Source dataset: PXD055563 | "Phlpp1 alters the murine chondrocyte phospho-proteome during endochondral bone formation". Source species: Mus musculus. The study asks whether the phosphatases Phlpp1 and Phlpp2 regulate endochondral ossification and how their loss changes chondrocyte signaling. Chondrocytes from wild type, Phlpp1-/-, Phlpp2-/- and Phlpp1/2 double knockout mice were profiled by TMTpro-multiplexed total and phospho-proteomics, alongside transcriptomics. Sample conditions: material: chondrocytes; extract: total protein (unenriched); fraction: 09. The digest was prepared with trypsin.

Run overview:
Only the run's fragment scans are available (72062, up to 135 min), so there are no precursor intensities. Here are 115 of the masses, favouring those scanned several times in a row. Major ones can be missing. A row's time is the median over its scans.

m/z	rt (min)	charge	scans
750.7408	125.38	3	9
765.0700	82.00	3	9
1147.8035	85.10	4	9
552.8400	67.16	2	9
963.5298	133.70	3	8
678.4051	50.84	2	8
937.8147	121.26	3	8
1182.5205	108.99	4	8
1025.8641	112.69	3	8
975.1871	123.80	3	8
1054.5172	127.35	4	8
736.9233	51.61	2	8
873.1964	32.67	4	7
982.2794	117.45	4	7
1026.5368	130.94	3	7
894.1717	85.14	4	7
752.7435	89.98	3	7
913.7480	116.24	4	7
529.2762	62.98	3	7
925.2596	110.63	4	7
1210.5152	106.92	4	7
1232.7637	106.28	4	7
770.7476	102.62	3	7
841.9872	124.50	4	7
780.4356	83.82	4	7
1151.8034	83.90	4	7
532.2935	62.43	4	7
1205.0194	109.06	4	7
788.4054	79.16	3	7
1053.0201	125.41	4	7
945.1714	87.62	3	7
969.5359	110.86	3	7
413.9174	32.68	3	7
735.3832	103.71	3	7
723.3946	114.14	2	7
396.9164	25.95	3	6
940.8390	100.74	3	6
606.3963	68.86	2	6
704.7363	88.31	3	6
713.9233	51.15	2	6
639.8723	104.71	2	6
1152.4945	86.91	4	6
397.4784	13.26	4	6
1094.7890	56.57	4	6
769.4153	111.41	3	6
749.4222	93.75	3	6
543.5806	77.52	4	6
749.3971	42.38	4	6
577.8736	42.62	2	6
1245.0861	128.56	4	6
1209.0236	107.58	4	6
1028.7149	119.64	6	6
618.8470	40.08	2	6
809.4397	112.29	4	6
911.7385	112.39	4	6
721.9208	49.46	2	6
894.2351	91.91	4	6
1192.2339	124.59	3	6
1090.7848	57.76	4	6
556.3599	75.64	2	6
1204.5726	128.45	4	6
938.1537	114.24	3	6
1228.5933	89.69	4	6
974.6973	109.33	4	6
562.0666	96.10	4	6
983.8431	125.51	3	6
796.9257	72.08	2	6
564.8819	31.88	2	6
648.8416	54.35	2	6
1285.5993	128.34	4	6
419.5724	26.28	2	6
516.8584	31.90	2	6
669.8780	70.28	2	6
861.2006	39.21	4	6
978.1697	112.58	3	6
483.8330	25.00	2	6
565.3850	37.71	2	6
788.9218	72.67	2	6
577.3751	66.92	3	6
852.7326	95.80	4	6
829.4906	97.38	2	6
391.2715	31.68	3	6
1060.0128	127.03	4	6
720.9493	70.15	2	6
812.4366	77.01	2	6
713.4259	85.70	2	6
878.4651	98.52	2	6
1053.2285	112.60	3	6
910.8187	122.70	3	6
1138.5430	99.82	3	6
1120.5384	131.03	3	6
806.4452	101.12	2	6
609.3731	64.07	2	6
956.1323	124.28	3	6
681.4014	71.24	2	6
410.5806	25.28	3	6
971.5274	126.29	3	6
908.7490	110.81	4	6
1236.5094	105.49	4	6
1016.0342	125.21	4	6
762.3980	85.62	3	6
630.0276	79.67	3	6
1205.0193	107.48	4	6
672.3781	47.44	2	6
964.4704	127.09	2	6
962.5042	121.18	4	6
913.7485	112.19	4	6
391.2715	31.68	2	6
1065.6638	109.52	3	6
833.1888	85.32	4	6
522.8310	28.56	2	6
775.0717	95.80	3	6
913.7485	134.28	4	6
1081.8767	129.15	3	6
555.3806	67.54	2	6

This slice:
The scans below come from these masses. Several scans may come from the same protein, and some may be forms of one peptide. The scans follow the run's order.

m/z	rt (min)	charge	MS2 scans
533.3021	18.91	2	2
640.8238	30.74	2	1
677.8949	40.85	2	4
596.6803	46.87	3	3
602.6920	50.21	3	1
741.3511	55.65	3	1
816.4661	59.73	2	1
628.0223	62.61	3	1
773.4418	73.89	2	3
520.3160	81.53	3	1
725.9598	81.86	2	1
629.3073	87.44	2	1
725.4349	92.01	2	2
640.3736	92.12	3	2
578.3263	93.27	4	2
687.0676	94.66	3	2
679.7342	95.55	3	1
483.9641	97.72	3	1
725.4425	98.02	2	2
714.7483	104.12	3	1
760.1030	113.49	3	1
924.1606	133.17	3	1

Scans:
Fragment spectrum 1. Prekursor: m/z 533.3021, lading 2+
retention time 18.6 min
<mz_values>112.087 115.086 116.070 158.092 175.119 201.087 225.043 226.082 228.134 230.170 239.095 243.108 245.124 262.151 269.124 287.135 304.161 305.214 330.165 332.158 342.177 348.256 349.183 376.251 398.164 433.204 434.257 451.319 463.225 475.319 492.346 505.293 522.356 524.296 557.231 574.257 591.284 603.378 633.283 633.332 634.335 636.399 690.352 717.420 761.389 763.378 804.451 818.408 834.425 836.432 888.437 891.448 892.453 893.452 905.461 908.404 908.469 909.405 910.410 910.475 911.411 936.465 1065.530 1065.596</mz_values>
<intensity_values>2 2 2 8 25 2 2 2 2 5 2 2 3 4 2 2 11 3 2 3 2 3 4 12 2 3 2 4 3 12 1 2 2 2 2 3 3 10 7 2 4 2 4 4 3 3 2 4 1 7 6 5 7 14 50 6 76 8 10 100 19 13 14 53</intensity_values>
Candidate sequences:
#1 [TMTpro]-AVQNSSR | 0.99
From: Protein LYRIC (Mtdh, Q80WJ7)
Peaks accounted for:
m/z 112.087: immonium R-NH3
m/z 158.092: y1-NH3+
m/z 175.119: y1+
m/z 245.124: y2-NH3+
m/z 262.151: y2+
m/z 305.214: cleaved tag
m/z 332.158: y3-NH3+
m/z 348.256: a1+
m/z 349.183: y3+
m/z 376.251: b1+
m/z 463.225: y4+
m/z 475.319: b2+
m/z 524.296: precursor-H2O++
m/z 574.257: y5-NH3+
m/z 591.284: y5+
m/z 603.378: b3+
m/z 690.352: y6+
m/z 717.420: b4+
m/z 804.451: b5+
m/z 1065.596: precursor+

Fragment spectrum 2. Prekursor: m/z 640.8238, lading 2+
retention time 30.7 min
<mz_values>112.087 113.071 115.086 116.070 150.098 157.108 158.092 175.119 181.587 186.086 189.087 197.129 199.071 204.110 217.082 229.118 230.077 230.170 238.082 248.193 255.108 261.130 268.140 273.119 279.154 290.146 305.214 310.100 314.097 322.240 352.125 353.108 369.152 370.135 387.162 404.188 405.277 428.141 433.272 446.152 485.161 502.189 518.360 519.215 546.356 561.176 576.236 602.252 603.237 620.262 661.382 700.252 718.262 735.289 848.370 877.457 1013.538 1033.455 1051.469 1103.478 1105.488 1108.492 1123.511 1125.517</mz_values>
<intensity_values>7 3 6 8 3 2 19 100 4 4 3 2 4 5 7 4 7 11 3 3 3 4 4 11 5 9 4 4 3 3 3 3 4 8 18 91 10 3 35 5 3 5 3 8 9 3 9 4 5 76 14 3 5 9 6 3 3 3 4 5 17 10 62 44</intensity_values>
Candidate sequences:
#1 [TMTpro]-QIDTDNDR | 0.99
From: Peptidyl-prolyl cis-trans isomerase FKBP7 (Fkbp7, O54998)
Peaks accounted for:
m/z 112.087: immonium R-NH3
m/z 157.108: y1-H2O+
m/z 158.092: y1-NH3+
m/z 175.119: y1+
m/z 189.087: int(DT-CO)
m/z 199.071: int(DT-H2O)
m/z 217.082: int(DT)
m/z 229.118: int(ID)
m/z 230.077: int(DN)
m/z 273.119: y2-NH3+
m/z 290.146: y2+
m/z 305.214: cleaved tag
m/z 387.162: y3-NH3+
m/z 404.188: y3+
m/z 405.277: a1+
m/z 433.272: b1+
m/z 446.152: int(DTDN)
m/z 502.189: y4-NH3+
m/z 518.360: a2+
m/z 519.215: y4+
m/z 546.356: b2+
m/z 602.252: y5-H2O+
m/z 603.237: y5-NH3+
m/z 620.262: y5+
m/z 661.382: b3+
m/z 718.262: y6-NH3+
m/z 735.289: y6+
m/z 848.370: y7+
m/z 877.457: b5+

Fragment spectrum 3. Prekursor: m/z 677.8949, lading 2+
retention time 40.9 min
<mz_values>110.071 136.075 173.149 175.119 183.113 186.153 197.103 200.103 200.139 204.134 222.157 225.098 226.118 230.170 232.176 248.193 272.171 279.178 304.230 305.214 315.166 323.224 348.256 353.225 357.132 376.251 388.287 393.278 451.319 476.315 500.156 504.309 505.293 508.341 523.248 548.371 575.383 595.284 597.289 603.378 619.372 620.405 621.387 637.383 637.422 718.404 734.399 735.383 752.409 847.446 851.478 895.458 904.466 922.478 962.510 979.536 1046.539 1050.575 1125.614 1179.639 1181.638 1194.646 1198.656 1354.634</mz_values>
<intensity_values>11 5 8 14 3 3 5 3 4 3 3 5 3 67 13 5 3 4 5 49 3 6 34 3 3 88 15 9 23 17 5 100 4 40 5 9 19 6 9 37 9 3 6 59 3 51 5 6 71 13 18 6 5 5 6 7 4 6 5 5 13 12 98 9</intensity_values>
Candidate sequences:
#1 [TMTpro]-ALDGGEGK[TMTpro] | 0.35
From: USP6 N-terminal-like protein (Usp6nl, Q80XC3), if the peptide is right
Peaks accounted for:
m/z 305.214: cleaved tag
m/z 348.256: a1+
m/z 376.251: b1+
m/z 451.319: y1+
m/z 508.341: y2+
m/z 619.372: y3-H2O+
m/z 637.383: y3+
m/z 718.404: b5+
m/z 734.399: y5-NH3+
m/z 847.446: b6+
m/z 904.466: b7+
m/z 962.510: y7-NH3+
m/z 979.536: y7+

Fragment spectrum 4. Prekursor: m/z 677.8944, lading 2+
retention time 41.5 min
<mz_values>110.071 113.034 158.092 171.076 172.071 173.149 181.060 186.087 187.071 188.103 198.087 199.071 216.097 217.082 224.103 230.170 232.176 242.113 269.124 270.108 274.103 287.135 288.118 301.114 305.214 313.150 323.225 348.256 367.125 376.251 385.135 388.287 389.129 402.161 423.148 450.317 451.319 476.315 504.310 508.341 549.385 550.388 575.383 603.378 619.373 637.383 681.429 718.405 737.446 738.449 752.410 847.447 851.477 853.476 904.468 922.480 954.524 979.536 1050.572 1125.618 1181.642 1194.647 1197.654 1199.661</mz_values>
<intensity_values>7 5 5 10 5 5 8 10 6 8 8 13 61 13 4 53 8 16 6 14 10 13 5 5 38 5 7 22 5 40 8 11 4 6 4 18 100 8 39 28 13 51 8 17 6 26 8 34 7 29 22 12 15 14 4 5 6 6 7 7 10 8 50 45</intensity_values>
Candidate sequences:
#1 [TMTpro]-ALDGGEGK[TMTpro] | 0.35
From: USP6 N-terminal-like protein (Usp6nl, Q80XC3), if the peptide is right
Peaks accounted for:
m/z 301.114: int(GGEG)
m/z 305.214: cleaved tag
m/z 348.256: a1+
m/z 376.251: b1+
m/z 451.319: y1+
m/z 508.341: y2+
m/z 619.373: y3-H2O+
m/z 637.383: y3+
m/z 718.405: b5+
m/z 847.447: b6+
m/z 904.468: b7+
m/z 979.536: y7+

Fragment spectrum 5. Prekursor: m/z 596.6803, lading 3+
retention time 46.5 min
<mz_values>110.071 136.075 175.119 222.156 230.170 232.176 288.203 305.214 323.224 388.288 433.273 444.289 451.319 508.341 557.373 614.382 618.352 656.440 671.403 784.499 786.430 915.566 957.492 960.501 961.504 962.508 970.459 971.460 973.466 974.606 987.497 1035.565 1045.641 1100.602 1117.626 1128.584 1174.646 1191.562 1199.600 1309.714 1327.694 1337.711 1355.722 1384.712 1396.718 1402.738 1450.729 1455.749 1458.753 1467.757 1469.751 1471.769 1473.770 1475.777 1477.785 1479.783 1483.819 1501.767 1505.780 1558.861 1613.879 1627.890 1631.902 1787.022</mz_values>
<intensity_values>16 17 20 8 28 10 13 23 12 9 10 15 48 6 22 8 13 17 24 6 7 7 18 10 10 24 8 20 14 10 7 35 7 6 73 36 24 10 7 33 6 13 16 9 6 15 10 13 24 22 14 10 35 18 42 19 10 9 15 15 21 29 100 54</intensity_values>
Candidate sequences:
#1 [TMTpro]-RIVQNSN[Deamidated]GYK[TMTpro] | 0.99
From: UDP-glucose 6-dehydrogenase (Ugdh, O70475)
Peaks accounted for:
m/z 136.075: immonium Y
m/z 305.214: cleaved tag
m/z 451.319: y1+
m/z 557.373: b2-NH3+
m/z 614.382: y2+
m/z 656.440: b3-NH3+
m/z 671.403: y3+
m/z 784.499: b4-NH3+
m/z 786.430: y4+
m/z 915.566: b5+
m/z 987.497: y6+
m/z 1100.602: b7-NH3+
m/z 1117.626: b7+
m/z 1174.646: b8+
m/z 1309.714: y9-H2O+
m/z 1337.711: b9+

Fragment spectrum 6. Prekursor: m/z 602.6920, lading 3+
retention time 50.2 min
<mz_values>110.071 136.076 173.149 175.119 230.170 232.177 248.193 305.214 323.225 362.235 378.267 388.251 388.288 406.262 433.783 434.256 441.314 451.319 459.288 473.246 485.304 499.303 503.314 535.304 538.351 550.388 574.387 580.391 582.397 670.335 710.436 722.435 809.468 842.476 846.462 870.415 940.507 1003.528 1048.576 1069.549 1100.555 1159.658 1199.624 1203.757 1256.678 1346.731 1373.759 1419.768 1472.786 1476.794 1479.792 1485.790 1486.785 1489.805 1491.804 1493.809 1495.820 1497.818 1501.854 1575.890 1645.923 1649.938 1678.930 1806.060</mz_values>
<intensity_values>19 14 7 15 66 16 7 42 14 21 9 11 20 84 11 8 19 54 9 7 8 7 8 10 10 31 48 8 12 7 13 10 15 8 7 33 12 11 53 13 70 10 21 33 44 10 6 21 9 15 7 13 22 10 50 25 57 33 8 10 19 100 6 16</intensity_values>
Candidate sequences:
#1 [TMTpro]-K[TMTpro]EMSGDVK[TMTpro] | 0.90
From: Annexin A6 (Anxa6, P14824)
Peaks accounted for:
m/z 305.214: cleaved tag
m/z 433.783: b2++
m/z 451.319: y1+
m/z 499.303: b3++
m/z 550.388: y2+
m/z 722.435: y4+
m/z 809.468: y5+
m/z 940.507: y6+
m/z 1069.549: y7+
m/z 1256.678: b6+
m/z 1806.060: precursor+

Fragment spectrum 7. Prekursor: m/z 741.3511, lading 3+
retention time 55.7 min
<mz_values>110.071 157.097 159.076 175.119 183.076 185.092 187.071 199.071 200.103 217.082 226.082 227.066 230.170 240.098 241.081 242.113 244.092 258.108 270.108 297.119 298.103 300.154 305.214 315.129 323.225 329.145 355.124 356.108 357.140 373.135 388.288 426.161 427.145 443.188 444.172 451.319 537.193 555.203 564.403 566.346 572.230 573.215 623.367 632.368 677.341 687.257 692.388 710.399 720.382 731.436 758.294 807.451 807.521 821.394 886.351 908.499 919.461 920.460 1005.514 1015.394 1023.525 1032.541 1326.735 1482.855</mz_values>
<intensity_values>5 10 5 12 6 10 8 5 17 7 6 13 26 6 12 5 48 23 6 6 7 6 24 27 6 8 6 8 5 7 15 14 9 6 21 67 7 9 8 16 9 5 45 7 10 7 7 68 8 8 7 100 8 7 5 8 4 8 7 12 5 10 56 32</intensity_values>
Candidate sequences:
#1 DQAQEDAQEIADTPSGDK[TMTpro] | 0.99
From: a variant or close relative of Annexin A6 (Anxa6, P14824)
Peaks accounted for:
m/z 157.097: int(PS-CO)
m/z 159.076: int(DA-CO)
m/z 185.092: int(PS)
m/z 187.071: int(DA)
m/z 199.071: int(DT-H2O)
m/z 200.103: int(QA)
m/z 217.082: int(DT)
m/z 226.082: b2-H2O+
m/z 227.066: b2-NH3+
m/z 240.098: int(QE-H2O)
m/z 242.113: int(PSG)
m/z 244.092: b2+
m/z 258.108: int(QE)
m/z 297.119: b3-H2O+
m/z 298.103: b3-NH3+
m/z 300.154: int(IAD)
m/z 305.214: cleaved tag
m/z 315.129: b3+
m/z 329.145: int(AQE)
m/z 355.124: int(QED-H2O)
m/z 357.140: int(PSGD)
m/z 373.135: int(QED)
m/z 426.161: b4-NH3+
m/z 443.188: b4+
m/z 444.172: int(AQED)
m/z 451.319: y1+
m/z 555.203: b5-NH3+
m/z 566.346: y2+
m/z 572.230: b5+
m/z 623.367: y3+
m/z 687.257: b6+
m/z 692.388: y4-H2O+
m/z 710.399: y4+
m/z 758.294: b7+
m/z 807.451: y5+
m/z 886.351: b8+
m/z 908.499: y6+
m/z 1005.514: y7-H2O+
m/z 1015.394: b9+
m/z 1023.525: y7+

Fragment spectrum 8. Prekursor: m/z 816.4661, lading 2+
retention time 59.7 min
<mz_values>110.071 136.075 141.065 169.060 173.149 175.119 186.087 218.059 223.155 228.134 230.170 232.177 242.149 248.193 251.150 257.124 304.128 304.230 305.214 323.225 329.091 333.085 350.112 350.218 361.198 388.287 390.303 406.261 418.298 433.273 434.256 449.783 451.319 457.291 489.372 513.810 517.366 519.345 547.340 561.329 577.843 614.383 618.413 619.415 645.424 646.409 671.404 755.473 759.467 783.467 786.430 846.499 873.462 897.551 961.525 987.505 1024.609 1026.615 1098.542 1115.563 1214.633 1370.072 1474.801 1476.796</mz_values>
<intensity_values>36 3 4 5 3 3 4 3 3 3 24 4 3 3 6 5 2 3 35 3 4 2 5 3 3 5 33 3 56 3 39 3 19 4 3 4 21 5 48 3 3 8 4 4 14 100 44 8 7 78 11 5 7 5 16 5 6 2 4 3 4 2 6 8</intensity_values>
Against scan 5, the neutral mass is about 156.10 Da lighter. Recurring here: that scan's y1+, y2+, y3+, y4+ and y6+. Moved by the same mass: scan 5's b5+ to 759.467 (b4+ here), b7+ to 961.525 (b6+ here).
Candidate sequences:
#1 [TMTpro]-IVQNSN[Deamidated]GYK[TMTpro] | 0.99
From: UDP-glucose 6-dehydrogenase (Ugdh, O70475)
Peaks accounted for:
m/z 136.075: immonium Y
m/z 305.214: cleaved tag
m/z 390.303: a1+
m/z 418.298: b1+
m/z 451.319: y1+
m/z 489.372: a2+
m/z 517.366: b2+
m/z 614.383: y2+
m/z 645.424: b3+
m/z 671.404: y3+
m/z 759.467: b4+
m/z 786.430: y4+
m/z 846.499: b5+
m/z 873.462: y5+
m/z 961.525: b6+
m/z 987.505: y6+
m/z 1098.542: y7-NH3+
m/z 1115.563: y7+
m/z 1214.633: y8+

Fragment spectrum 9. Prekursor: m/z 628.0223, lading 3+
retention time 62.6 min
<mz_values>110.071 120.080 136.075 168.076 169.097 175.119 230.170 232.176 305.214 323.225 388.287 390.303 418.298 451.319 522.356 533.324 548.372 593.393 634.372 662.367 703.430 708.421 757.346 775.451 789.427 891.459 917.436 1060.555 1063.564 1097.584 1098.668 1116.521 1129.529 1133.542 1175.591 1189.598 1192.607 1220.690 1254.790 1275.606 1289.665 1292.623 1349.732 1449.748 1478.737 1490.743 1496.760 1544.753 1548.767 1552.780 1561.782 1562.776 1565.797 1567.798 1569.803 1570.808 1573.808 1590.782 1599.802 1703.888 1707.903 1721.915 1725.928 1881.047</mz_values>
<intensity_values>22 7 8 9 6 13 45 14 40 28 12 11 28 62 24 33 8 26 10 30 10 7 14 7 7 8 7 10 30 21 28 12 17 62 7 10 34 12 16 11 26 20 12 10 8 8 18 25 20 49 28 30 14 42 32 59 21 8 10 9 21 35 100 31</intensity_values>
Candidate sequences:
#1 [TMTpro]-LDELRDQDAAK[TMTpro] | 0.99
From: Surfeit locus protein 6 (Surf6, P70279)
Peaks accounted for:
m/z 305.214: cleaved tag
m/z 390.303: a1+
m/z 418.298: b1+
m/z 451.319: y1+
m/z 522.356: y2+
m/z 533.324: b2+
m/z 593.393: y3+
m/z 634.372: a3+
m/z 662.367: b3+
m/z 708.421: y4+
m/z 775.451: b4+
m/z 1220.690: y8+
m/z 1289.665: b8+
m/z 1349.732: y9+

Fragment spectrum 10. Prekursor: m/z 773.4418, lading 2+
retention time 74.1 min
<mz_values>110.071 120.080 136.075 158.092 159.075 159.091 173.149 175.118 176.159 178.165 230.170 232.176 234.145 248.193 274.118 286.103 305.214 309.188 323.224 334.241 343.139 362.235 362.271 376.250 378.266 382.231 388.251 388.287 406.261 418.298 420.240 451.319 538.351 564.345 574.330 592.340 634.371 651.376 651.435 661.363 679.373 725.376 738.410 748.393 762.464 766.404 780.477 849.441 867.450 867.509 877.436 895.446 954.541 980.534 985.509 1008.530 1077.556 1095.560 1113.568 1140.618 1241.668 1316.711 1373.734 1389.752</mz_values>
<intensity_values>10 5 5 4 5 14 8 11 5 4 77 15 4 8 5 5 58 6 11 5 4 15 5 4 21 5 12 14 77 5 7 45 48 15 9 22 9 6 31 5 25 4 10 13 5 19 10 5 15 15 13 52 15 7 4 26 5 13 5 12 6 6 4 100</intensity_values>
Candidate sequences:
#1 [TMTpro]-TWSSELSK[TMTpro] | 0.99
From: UDP-glucose 6-dehydrogenase (Ugdh, O70475)
Peaks accounted for:
m/z 159.091: immonium W
m/z 274.118: int(WS)
m/z 305.214: cleaved tag
m/z 378.266: a1+
m/z 382.231: y4-NH3++
m/z 406.261: b1+
m/z 451.319: y1+
m/z 538.351: y2+
m/z 564.345: a2+
m/z 574.330: b2-H2O+
m/z 592.340: b2+
m/z 651.376: a3+
m/z 651.435: y3+
m/z 661.363: b3-H2O+
m/z 679.373: b3+
m/z 738.410: a4+
m/z 748.393: b4-H2O+
m/z 762.464: y4-H2O+
m/z 766.404: b4+
m/z 780.477: y4+
m/z 867.450: a5+
m/z 867.509: y5+
m/z 877.436: b5-H2O+
m/z 895.446: b5+
m/z 954.541: y6+
m/z 980.534: a6+
m/z 1008.530: b6+
m/z 1077.556: b7-H2O+
m/z 1095.560: b7+
m/z 1140.618: y7+

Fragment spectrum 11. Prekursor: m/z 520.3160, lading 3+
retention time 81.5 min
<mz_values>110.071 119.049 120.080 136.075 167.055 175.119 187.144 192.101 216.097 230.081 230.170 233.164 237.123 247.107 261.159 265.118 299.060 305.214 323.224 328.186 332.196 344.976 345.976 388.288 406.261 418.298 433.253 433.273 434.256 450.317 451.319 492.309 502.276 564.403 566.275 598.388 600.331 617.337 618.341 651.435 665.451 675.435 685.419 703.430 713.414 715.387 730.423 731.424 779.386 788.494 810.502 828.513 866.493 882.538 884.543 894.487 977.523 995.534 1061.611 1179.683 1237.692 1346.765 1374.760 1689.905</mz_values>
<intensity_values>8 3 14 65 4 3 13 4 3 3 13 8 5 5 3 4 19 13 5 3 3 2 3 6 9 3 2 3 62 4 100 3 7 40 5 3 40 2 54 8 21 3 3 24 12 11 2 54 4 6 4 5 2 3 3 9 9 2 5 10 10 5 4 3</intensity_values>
Candidate sequences:
#1 [TMTpro]-EPSLYTIK[TMTpro] | 0.99
From: Coatomer subunit zeta-2 (Copz2, Q9JHH9)
Peaks accounted for:
m/z 136.075: immonium Y
m/z 237.123: int(YT-CO)
m/z 247.107: int(YT-H2O)
m/z 265.118: int(YT)
m/z 305.214: cleaved tag
m/z 406.261: a1+
m/z 434.256: b1+
m/z 451.319: y1+
m/z 564.403: y2+
m/z 600.331: b3-H2O+
m/z 618.341: b3+
m/z 665.451: y3+
m/z 703.430: a4+
m/z 713.414: b4-H2O+
m/z 731.424: b4+
m/z 810.502: y4-H2O+
m/z 828.513: y4+
m/z 866.493: a5+
m/z 894.487: b5+
m/z 977.523: b6-H2O+
m/z 995.534: b6+

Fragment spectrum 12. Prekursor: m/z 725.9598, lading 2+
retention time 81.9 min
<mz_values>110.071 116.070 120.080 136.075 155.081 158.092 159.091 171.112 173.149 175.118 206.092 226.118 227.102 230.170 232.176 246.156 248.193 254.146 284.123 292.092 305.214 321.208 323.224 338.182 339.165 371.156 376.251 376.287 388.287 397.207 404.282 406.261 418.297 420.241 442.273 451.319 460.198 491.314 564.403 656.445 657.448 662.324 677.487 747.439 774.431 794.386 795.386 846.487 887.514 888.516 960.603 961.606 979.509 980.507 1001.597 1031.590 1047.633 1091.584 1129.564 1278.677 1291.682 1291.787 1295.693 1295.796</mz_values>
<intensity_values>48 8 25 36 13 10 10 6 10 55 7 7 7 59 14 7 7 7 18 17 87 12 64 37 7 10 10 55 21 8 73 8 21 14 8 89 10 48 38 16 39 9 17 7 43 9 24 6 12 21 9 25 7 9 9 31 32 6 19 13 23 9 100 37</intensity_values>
Candidate sequences:
#1 [TMTpro]-VSPGEILK[TMTpro] | 0.98
From: RRP15-like protein (Rrp15, Q9CYX7)
Peaks accounted for:
m/z 284.123: int(PGE)
m/z 305.214: cleaved tag
m/z 371.156: int(SPGE)
m/z 376.287: a1+
m/z 397.207: int(PGEI)
m/z 404.282: b1+
m/z 451.319: y1+
m/z 491.314: b2+
m/z 564.403: y2+
m/z 677.487: y3+
m/z 774.431: b5+
m/z 887.514: b6+
m/z 960.603: y6+
m/z 1047.633: y7+

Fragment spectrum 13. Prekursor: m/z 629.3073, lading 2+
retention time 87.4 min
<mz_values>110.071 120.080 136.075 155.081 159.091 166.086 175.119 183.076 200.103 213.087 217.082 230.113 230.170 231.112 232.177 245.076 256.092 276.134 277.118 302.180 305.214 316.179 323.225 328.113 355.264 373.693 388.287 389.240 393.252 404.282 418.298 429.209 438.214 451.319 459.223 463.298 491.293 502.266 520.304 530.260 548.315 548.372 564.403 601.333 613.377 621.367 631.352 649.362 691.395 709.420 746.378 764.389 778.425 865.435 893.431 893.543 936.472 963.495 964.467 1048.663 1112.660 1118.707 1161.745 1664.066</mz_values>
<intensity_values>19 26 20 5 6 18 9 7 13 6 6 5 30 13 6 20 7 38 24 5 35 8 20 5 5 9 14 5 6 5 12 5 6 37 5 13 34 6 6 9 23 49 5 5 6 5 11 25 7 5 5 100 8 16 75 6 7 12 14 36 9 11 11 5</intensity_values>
Candidate sequences:
#1 [TMTpro]-WGTDEAQF | 0.99
From: Annexin A6 (Anxa6, P14824)
Peaks accounted for:
m/z 120.080: immonium F
m/z 159.091: immonium W
m/z 166.086: y1+
m/z 276.134: y2-H2O+
m/z 277.118: y2-NH3+
m/z 305.214: cleaved tag
m/z 463.298: a1+
m/z 491.293: b1+
m/z 548.315: b2+
m/z 621.367: a3+
m/z 631.352: b3-H2O+
m/z 649.362: b3+
m/z 746.378: b4-H2O+
m/z 764.389: b4+
m/z 865.435: a5+
m/z 893.431: b5+
m/z 936.472: a6+
m/z 964.467: b6+

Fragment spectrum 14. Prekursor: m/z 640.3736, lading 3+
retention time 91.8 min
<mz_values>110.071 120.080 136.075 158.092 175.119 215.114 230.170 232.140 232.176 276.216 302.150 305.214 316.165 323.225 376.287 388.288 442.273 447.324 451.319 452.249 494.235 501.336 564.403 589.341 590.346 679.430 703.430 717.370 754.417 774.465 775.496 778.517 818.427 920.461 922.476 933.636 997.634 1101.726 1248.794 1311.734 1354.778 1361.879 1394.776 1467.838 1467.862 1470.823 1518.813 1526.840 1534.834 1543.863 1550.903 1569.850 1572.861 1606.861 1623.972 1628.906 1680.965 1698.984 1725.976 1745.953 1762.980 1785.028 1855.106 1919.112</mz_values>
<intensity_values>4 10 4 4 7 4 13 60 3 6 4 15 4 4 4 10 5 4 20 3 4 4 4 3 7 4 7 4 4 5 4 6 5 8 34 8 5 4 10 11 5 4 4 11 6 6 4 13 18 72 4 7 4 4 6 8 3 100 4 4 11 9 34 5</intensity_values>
Candidate sequences:
#1 [TMTpro]-M[Oxidation]LK[TMTpro]PAFIFDGR | 0.99
From: UDP-glucose 6-dehydrogenase (Ugdh, O70475)
Peaks accounted for:
m/z 120.080: immonium F
m/z 158.092: y1-NH3+
m/z 175.119: y1+
m/z 215.114: y2-NH3+
m/z 232.140: y2+
m/z 305.214: cleaved tag
m/z 316.165: int(PAF)
m/z 452.249: b1+
m/z 494.235: y4+
m/z 501.336: b2-CH4SO+
m/z 922.476: y8+
m/z 933.636: b3-CH4SO+
m/z 997.634: b3+
m/z 1101.726: b5-CH4SO+
m/z 1248.794: b6-CH4SO+
m/z 1354.778: y9+
m/z 1361.879: b7-CH4SO+
m/z 1467.862: y10+
m/z 1623.972: b9-CH4SO+
m/z 1919.112: precursor+

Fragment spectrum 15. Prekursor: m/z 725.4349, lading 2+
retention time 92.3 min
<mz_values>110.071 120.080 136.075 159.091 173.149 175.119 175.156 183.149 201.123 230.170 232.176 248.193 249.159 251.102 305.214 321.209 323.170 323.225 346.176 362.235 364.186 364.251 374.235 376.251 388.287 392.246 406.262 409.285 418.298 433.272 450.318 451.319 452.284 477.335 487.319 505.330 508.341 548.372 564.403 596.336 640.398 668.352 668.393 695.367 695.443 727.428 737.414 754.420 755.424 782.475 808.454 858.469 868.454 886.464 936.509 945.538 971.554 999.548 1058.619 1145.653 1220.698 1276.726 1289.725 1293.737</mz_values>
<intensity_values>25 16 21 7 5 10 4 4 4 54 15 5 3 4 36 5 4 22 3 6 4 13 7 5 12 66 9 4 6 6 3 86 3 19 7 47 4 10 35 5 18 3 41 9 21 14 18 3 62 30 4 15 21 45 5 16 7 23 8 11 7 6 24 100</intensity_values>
Candidate sequences:
#1 [TMTpro]-SLYSMIK[TMTpro] | 0.99
From: Annexin A6 (Anxa6, P14824) (or a close relative)
Peaks accounted for:
m/z 136.075: immonium Y
m/z 251.102: int(YS)
m/z 305.214: cleaved tag
m/z 346.176: int(LYS-H2O)
m/z 364.186: int(LYS)
m/z 364.251: a1+
m/z 392.246: b1+
m/z 451.319: y1+
m/z 477.335: a2+
m/z 487.319: b2-H2O+
m/z 505.330: b2+
m/z 564.403: y2+
m/z 640.398: a3+
m/z 668.393: b3+
m/z 695.443: y3+
m/z 727.428: a4+
m/z 737.414: b4-H2O+
m/z 755.424: b4+
m/z 782.475: y4+
m/z 858.469: a5+
m/z 868.454: b5-H2O+
m/z 886.464: b5+
m/z 945.538: y5+
m/z 971.554: a6+
m/z 999.548: b6+
m/z 1058.619: y6+

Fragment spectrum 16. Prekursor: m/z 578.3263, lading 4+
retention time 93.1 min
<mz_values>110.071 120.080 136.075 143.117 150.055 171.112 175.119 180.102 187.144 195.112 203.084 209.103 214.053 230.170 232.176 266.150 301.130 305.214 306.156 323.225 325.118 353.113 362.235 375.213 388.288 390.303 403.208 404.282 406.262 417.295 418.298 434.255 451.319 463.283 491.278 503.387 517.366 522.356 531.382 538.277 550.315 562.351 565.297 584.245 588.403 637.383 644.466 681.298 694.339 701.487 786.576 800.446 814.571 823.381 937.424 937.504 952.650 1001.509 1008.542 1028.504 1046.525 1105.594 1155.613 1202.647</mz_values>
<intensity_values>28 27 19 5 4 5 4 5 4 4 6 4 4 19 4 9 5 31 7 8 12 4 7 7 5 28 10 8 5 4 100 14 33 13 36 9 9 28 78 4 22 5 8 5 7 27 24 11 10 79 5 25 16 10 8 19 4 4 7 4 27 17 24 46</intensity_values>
Candidate sequences:
#1 [TMTpro]-LILGLM[Oxidation]M[Oxidation]PPAHYDAK[TMTpro] | 0.99
From: Annexin A6 (Anxa6, P14824)
Peaks accounted for:
m/z 110.071: immonium H
m/z 136.075: immonium Y
m/z 143.117: int(LG-CO)
m/z 171.112: int(LG)
m/z 195.112: int(PP)
m/z 209.103: int(AH)
m/z 266.150: int(PPA)
m/z 301.130: int(HY)
m/z 305.214: cleaved tag
m/z 306.156: int(PAH)
m/z 390.303: a1+
m/z 403.208: int(PPAH)
m/z 418.298: b1+
m/z 451.319: y1+
m/z 503.387: a2+
m/z 522.356: y2+
m/z 531.382: b2+
m/z 584.245: int(PAHYD)
m/z 637.383: y3+
m/z 644.466: b3+
m/z 681.298: int(PPAHYD)
m/z 701.487: b4+
m/z 786.576: a5+
m/z 800.446: y4+
m/z 814.571: b5+
m/z 937.504: y5+
m/z 1008.542: y6+
m/z 1105.594: y7+
m/z 1202.647: y8+

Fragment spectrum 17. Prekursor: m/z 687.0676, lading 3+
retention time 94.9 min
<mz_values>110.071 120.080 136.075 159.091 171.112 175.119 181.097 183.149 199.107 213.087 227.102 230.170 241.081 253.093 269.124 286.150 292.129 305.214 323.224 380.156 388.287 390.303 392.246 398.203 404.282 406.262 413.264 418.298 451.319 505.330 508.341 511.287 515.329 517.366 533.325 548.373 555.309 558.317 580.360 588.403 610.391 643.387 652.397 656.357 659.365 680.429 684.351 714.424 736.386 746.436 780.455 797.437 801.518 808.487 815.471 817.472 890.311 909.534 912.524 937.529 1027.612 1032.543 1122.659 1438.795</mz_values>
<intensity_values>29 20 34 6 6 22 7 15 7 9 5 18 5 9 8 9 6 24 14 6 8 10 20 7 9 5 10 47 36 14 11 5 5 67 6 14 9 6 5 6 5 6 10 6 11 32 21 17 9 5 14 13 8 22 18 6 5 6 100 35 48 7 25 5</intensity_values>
Candidate sequences:
#1 [TMTpro]-LVYQEPIPTAQLVQR | 0.99
From: Proteasome subunit alpha type-2 (Psma2, P49722)
Peaks accounted for:
m/z 136.075: immonium Y
m/z 171.112: int(PT-CO)
m/z 175.119: y1+
m/z 181.097: int(PT-H2O)
m/z 199.107: int(PT)
m/z 227.102: int(EP)
m/z 286.150: y2-NH3+
m/z 292.129: int(YQ)
m/z 305.214: cleaved tag
m/z 390.303: a1+
m/z 398.203: int(PTAQ)
m/z 418.298: b1+
m/z 511.287: int(PTAQL)
m/z 515.329: y4+
m/z 517.366: b2+
m/z 643.387: y5+
m/z 680.429: b3+
m/z 714.424: y6+
m/z 808.487: b4+
m/z 815.471: y7+
m/z 909.534: a5+
m/z 912.524: y8+
m/z 937.529: b5+
m/z 1122.659: y10+

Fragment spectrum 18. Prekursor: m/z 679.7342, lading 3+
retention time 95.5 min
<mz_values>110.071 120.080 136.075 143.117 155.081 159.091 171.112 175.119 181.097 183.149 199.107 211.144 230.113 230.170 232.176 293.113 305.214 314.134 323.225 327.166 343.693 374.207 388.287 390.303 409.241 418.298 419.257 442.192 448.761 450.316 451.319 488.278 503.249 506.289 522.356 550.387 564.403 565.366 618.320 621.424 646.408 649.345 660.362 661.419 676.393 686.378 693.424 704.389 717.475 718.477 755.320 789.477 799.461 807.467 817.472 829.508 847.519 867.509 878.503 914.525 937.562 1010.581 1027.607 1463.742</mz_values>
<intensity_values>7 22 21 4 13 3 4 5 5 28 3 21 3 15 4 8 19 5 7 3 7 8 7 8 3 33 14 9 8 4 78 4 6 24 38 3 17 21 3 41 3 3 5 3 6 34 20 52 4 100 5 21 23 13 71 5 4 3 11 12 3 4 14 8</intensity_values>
Candidate sequences:
#1 [TMTpro]-NSPTLPIYEPGLK[TMTpro] | 0.99
From: UDP-glucose 6-dehydrogenase (Ugdh, O70475)
Peaks accounted for:
m/z 136.075: immonium Y
m/z 143.117: int(GL-CO)
m/z 155.081: int(PG)
m/z 171.112: int(GL)
m/z 181.097: int(PT-H2O)
m/z 183.149: int(LP-CO)
m/z 199.107: int(PT)
m/z 211.144: int(LP)
m/z 293.113: int(YE)
m/z 305.214: cleaved tag
m/z 374.207: int(PIY)
m/z 409.241: int(PTLP)
m/z 419.257: b1+
m/z 451.319: y1+
m/z 488.278: b2-H2O+
m/z 503.249: int(PIYE)
m/z 506.289: b2+
m/z 564.403: y2+
m/z 621.424: y3+
m/z 676.393: a4+
m/z 686.378: b4-H2O+
m/z 704.389: b4+
m/z 718.477: y4+
m/z 789.477: a5+
m/z 799.461: b5-H2O+
m/z 817.472: b5+
m/z 829.508: y5-H2O+
m/z 847.519: y5+
m/z 914.525: b6+
m/z 1010.581: y6+
m/z 1027.607: b7+

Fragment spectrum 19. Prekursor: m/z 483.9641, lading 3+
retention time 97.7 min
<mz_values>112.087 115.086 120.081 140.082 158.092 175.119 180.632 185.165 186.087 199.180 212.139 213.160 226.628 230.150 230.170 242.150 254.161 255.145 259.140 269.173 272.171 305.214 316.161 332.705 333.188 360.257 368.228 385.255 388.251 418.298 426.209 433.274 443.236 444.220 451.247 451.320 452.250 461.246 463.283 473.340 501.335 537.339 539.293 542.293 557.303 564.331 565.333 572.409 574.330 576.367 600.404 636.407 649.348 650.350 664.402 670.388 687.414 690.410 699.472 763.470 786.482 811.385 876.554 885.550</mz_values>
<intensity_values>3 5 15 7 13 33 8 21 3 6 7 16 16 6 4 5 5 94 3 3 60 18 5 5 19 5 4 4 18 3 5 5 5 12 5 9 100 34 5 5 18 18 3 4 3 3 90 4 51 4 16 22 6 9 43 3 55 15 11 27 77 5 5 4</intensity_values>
Candidate sequences:
#1 [TMTpro]-M[Oxidation]LVVLLQGTR | 0.99
From: Annexin A6 (Anxa6, P14824)
Peaks accounted for:
m/z 112.087: immonium R-NH3
m/z 158.092: y1-NH3+
m/z 175.119: y1+
m/z 185.165: int(LV-CO)
m/z 186.087: int(QG)
m/z 213.160: int(LV)
m/z 242.150: int(LQ)
m/z 259.140: y2-NH3+
m/z 305.214: cleaved tag
m/z 316.161: y3-NH3+
m/z 333.188: y3+
m/z 443.236: y4-H2O+
m/z 444.220: y4-NH3+
m/z 452.250: b1+
m/z 461.246: y4+
m/z 501.335: b2-CH4SO+
m/z 537.339: a2+
m/z 557.303: y5-NH3+
m/z 565.333: b2+
m/z 574.330: y5+
m/z 600.404: b3-CH4SO+
m/z 636.407: a3+
m/z 664.402: b3+
m/z 670.388: y6-NH3+
m/z 687.414: y6+
m/z 699.472: b4-CH4SO+
m/z 763.470: b4+
m/z 786.482: y7+
m/z 876.554: b5+
m/z 885.550: y8+

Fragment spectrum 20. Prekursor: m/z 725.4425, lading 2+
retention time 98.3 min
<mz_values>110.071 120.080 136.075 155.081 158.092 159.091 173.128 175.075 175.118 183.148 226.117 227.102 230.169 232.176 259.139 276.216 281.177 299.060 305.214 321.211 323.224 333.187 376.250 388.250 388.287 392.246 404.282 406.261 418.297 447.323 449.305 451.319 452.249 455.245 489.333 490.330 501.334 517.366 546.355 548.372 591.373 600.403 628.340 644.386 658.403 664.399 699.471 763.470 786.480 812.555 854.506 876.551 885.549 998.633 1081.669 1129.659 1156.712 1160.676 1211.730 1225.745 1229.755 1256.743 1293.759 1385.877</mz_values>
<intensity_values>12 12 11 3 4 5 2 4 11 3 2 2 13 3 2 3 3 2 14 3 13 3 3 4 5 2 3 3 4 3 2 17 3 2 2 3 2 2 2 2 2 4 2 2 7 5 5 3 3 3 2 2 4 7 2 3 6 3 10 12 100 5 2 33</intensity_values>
Same neutral mass as scan 19, at another charge. Recurring here: that scan's b1+, b3+, b4+, b5+, y1+, y3+, y7+ and y8+.
Candidate sequences:
#1 [TMTpro]-M[Oxidation]LVVLLQGTR | 0.90
From: Annexin A6 (Anxa6, P14824)
Peaks accounted for:
m/z 158.092: y1-NH3+
m/z 175.118: y1+
m/z 259.139: y2-NH3+
m/z 305.214: cleaved tag
m/z 333.187: y3+
m/z 452.249: b1+
m/z 501.334: b2-CH4SO+
m/z 600.403: b3-CH4SO+
m/z 664.399: b3+
m/z 699.471: b4-CH4SO+
m/z 763.470: b4+
m/z 786.480: y7+
m/z 812.555: b5-CH4SO+
m/z 876.551: b5+
m/z 885.549: y8+
m/z 998.633: y9+
m/z 1156.712: b8-H2O+

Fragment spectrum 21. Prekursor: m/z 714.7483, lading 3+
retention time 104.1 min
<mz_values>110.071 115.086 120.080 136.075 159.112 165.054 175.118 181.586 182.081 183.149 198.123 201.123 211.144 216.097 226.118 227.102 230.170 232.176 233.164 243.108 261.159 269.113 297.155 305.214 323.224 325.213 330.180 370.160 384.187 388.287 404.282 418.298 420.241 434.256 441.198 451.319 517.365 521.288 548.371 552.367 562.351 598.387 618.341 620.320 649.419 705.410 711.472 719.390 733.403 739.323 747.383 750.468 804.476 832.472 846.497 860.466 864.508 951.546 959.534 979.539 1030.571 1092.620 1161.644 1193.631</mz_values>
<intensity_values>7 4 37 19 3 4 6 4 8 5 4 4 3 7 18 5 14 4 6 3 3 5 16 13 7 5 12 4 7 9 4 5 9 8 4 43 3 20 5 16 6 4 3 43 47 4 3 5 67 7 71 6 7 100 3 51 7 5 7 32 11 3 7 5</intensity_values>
Candidate sequences:
#1 [TMTpro]-EADLVFISVNTPTK[TMTpro] | 0.99
From: UDP-glucose 6-dehydrogenase (Ugdh, O70475)
Peaks accounted for:
m/z 120.080: immonium F
m/z 201.123: int(IS)
m/z 216.097: int(NT)
m/z 233.164: int(FI-CO)
m/z 261.159: int(FI)
m/z 305.214: cleaved tag
m/z 325.213: y3++
m/z 434.256: b1+
m/z 451.319: y1+
m/z 552.367: y2+
m/z 620.320: b3+
m/z 649.419: y3+
m/z 705.410: a4+
m/z 733.403: b4+
m/z 750.468: y4+
m/z 804.476: a5+
m/z 832.472: b5+
m/z 846.497: y5-H2O+
m/z 864.508: y5+
m/z 951.546: a6+
m/z 979.539: b6+
m/z 1092.620: b7+
m/z 1161.644: b8-H2O+

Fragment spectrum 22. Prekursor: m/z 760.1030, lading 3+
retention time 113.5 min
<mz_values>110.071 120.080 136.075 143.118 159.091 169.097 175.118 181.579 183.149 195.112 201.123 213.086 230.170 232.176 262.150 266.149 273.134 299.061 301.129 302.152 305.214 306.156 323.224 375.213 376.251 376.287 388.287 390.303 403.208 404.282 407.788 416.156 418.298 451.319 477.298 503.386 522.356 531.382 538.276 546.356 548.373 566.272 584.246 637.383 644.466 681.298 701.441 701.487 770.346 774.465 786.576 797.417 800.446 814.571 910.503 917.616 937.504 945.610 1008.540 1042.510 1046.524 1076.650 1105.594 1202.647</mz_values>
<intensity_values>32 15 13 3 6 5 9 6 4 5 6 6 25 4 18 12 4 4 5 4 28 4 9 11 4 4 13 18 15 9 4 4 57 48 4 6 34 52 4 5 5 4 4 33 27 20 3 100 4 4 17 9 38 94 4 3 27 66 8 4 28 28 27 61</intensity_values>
Against scan 16, the neutral mass is about 31.99 Da lighter. Recurring here: scan 16's y1+, y2+, y3+, y4+, y5+, y6+, y7+ and y8+.
Candidate sequences:
#1 [TMTpro]-LILGLMMPPAHYDAK[TMTpro] | 0.99
From: Annexin A6 (Anxa6, P14824)
Peaks accounted for:
m/z 110.071: immonium H
m/z 136.075: immonium Y
m/z 169.097: int(PA)
m/z 195.112: int(PP)
m/z 266.149: int(PPA)
m/z 273.134: int(HY-CO)
m/z 301.129: int(HY)
m/z 302.152: int(GLM)
m/z 305.214: cleaved tag
m/z 306.156: int(PAH)
m/z 390.303: a1+
m/z 403.208: int(PPAH)
m/z 416.156: int(HYD)
m/z 418.298: b1+
m/z 451.319: y1+
m/z 503.386: a2+
m/z 522.356: y2+
m/z 531.382: b2+
m/z 566.272: int(PPAHY)
m/z 584.246: int(PAHYD)
m/z 637.383: y3+
m/z 644.466: b3+
m/z 681.298: int(PPAHYD)
m/z 701.487: b4+
m/z 786.576: a5+
m/z 800.446: y4+
m/z 814.571: b5+
m/z 917.616: a6+
m/z 937.504: y5+
m/z 945.610: b6+
m/z 1008.540: y6+
m/z 1076.650: b7+
m/z 1105.594: y7+
m/z 1202.647: y8+

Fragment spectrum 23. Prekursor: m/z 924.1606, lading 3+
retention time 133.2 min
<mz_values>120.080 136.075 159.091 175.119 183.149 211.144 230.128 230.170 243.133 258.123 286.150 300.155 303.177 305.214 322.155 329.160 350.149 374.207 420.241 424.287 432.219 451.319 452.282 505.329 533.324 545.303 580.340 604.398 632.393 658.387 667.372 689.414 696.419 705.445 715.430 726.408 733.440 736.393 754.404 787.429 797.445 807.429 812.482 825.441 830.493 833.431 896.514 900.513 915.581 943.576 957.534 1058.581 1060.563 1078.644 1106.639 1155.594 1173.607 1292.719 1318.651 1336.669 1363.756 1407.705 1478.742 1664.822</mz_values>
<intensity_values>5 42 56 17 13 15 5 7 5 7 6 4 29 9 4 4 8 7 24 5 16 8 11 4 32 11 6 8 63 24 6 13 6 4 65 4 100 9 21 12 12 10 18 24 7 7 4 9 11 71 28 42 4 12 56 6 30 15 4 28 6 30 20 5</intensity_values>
Candidate sequences:
#1 [TMTpro]-DLVTPLYWAAYDTGLELLEQR | 0.99
From: Prolyl 3-hydroxylase 3 (P3h3, Q8CG70)
Peaks accounted for:
m/z 136.075: immonium Y
m/z 159.091: immonium W
m/z 175.119: y1+
m/z 183.149: int(PL-CO)
m/z 211.144: int(PL)
m/z 230.128: int(WA-CO)
m/z 243.133: int(LE)
m/z 258.123: int(WA)
m/z 286.150: y2-NH3+
m/z 300.155: int(GLE)
m/z 303.177: y2+
m/z 305.214: cleaved tag
m/z 322.155: int(YW-CO)
m/z 329.160: int(WAA)
m/z 350.149: int(YW)
m/z 374.207: int(PLY)
m/z 420.241: b1+
m/z 432.219: y3+
m/z 505.329: a2+
m/z 533.324: b2+
m/z 545.303: y4+
m/z 604.398: a3+
m/z 632.393: b3+
m/z 658.387: y5+
m/z 705.445: a4+
m/z 715.430: b4-H2O+
m/z 733.440: b4+
m/z 787.429: y6+
m/z 812.482: b5-H2O+
m/z 830.493: b5+
m/z 900.513: y7+
m/z 915.581: a6+
m/z 943.576: b6+
m/z 957.534: y8+
m/z 1058.581: y9+
m/z 1078.644: a7+
m/z 1106.639: b7+
m/z 1155.594: y10-H2O+
m/z 1173.607: y10+
m/z 1292.719: b8+
m/z 1318.651: y11-H2O+
m/z 1336.669: y11+
m/z 1363.756: b9+
m/z 1407.705: y12+
m/z 1478.742: y13+
m/z 1664.822: y14+

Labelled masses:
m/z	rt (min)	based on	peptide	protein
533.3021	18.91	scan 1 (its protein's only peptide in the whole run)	[TMTpro]-AVQNSSR	Mtdh (rests on one peptide)
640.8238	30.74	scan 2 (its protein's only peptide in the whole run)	[TMTpro]-QIDTDNDR	Fkbp7 (rests on one peptide)
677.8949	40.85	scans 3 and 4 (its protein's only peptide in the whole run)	[TMTpro]-ALDGGEGK[TMTpro] (only a guess)	Usp6nl, if the peptide is right (rests on one peptide)
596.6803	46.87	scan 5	[TMTpro]-RIVQNSN[Deamidated]GYK[TMTpro]	Ugdh
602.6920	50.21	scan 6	[TMTpro]-K[TMTpro]EMSGDVK[TMTpro]	Anxa6
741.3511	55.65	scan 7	DQAQEDAQEIADTPSGDK[TMTpro]	a variant or close relative of Anxa6
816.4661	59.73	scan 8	[TMTpro]-IVQNSN[Deamidated]GYK[TMTpro]	Ugdh
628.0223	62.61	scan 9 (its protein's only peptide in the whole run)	[TMTpro]-LDELRDQDAAK[TMTpro]	Surf6 (rests on one peptide)
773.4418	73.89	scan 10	[TMTpro]-TWSSELSK[TMTpro]	Ugdh
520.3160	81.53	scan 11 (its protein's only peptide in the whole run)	[TMTpro]-EPSLYTIK[TMTpro]	Copz2 (rests on one peptide)
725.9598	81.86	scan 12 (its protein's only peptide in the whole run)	[TMTpro]-VSPGEILK[TMTpro]	Rrp15 (rests on one peptide)
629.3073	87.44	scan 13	[TMTpro]-WGTDEAQF	Anxa6
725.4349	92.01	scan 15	[TMTpro]-SLYSMIK[TMTpro]	Anxa6 (or a close relative)
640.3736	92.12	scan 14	[TMTpro]-M[Oxidation]LK[TMTpro]PAFIFDGR	Ugdh
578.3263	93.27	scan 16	[TMTpro]-LILGLM[Oxidation]M[Oxidation]PPAHYDAK[TMTpro]	Anxa6
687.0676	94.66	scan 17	[TMTpro]-LVYQEPIPTAQLVQR	Psma2
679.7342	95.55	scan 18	[TMTpro]-NSPTLPIYEPGLK[TMTpro]	Ugdh
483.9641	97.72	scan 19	[TMTpro]-M[Oxidation]LVVLLQGTR	Anxa6
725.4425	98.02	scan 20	[TMTpro]-M[Oxidation]LVVLLQGTR	Anxa6
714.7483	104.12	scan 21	[TMTpro]-EADLVFISVNTPTK[TMTpro]	Ugdh
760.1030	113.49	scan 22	[TMTpro]-LILGLMMPPAHYDAK[TMTpro]	Anxa6
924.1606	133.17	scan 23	[TMTpro]-DLVTPLYWAAYDTGLELLEQR	P3h3

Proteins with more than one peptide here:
- Scans 5, 8, 10, 14, 18 and 21: 6 peptides of UDP-glucose 6-dehydrogenase (Ugdh, O70475). These scans cover residues 46-58, 81-94, 115-124, 213-220 and 432-442 of its 493 residues.
- Scans 6, 7, 13, 15, 16, 19, 20 and 22: 6 peptides of Annexin A6 (Anxa6, P14824) or of its close relatives.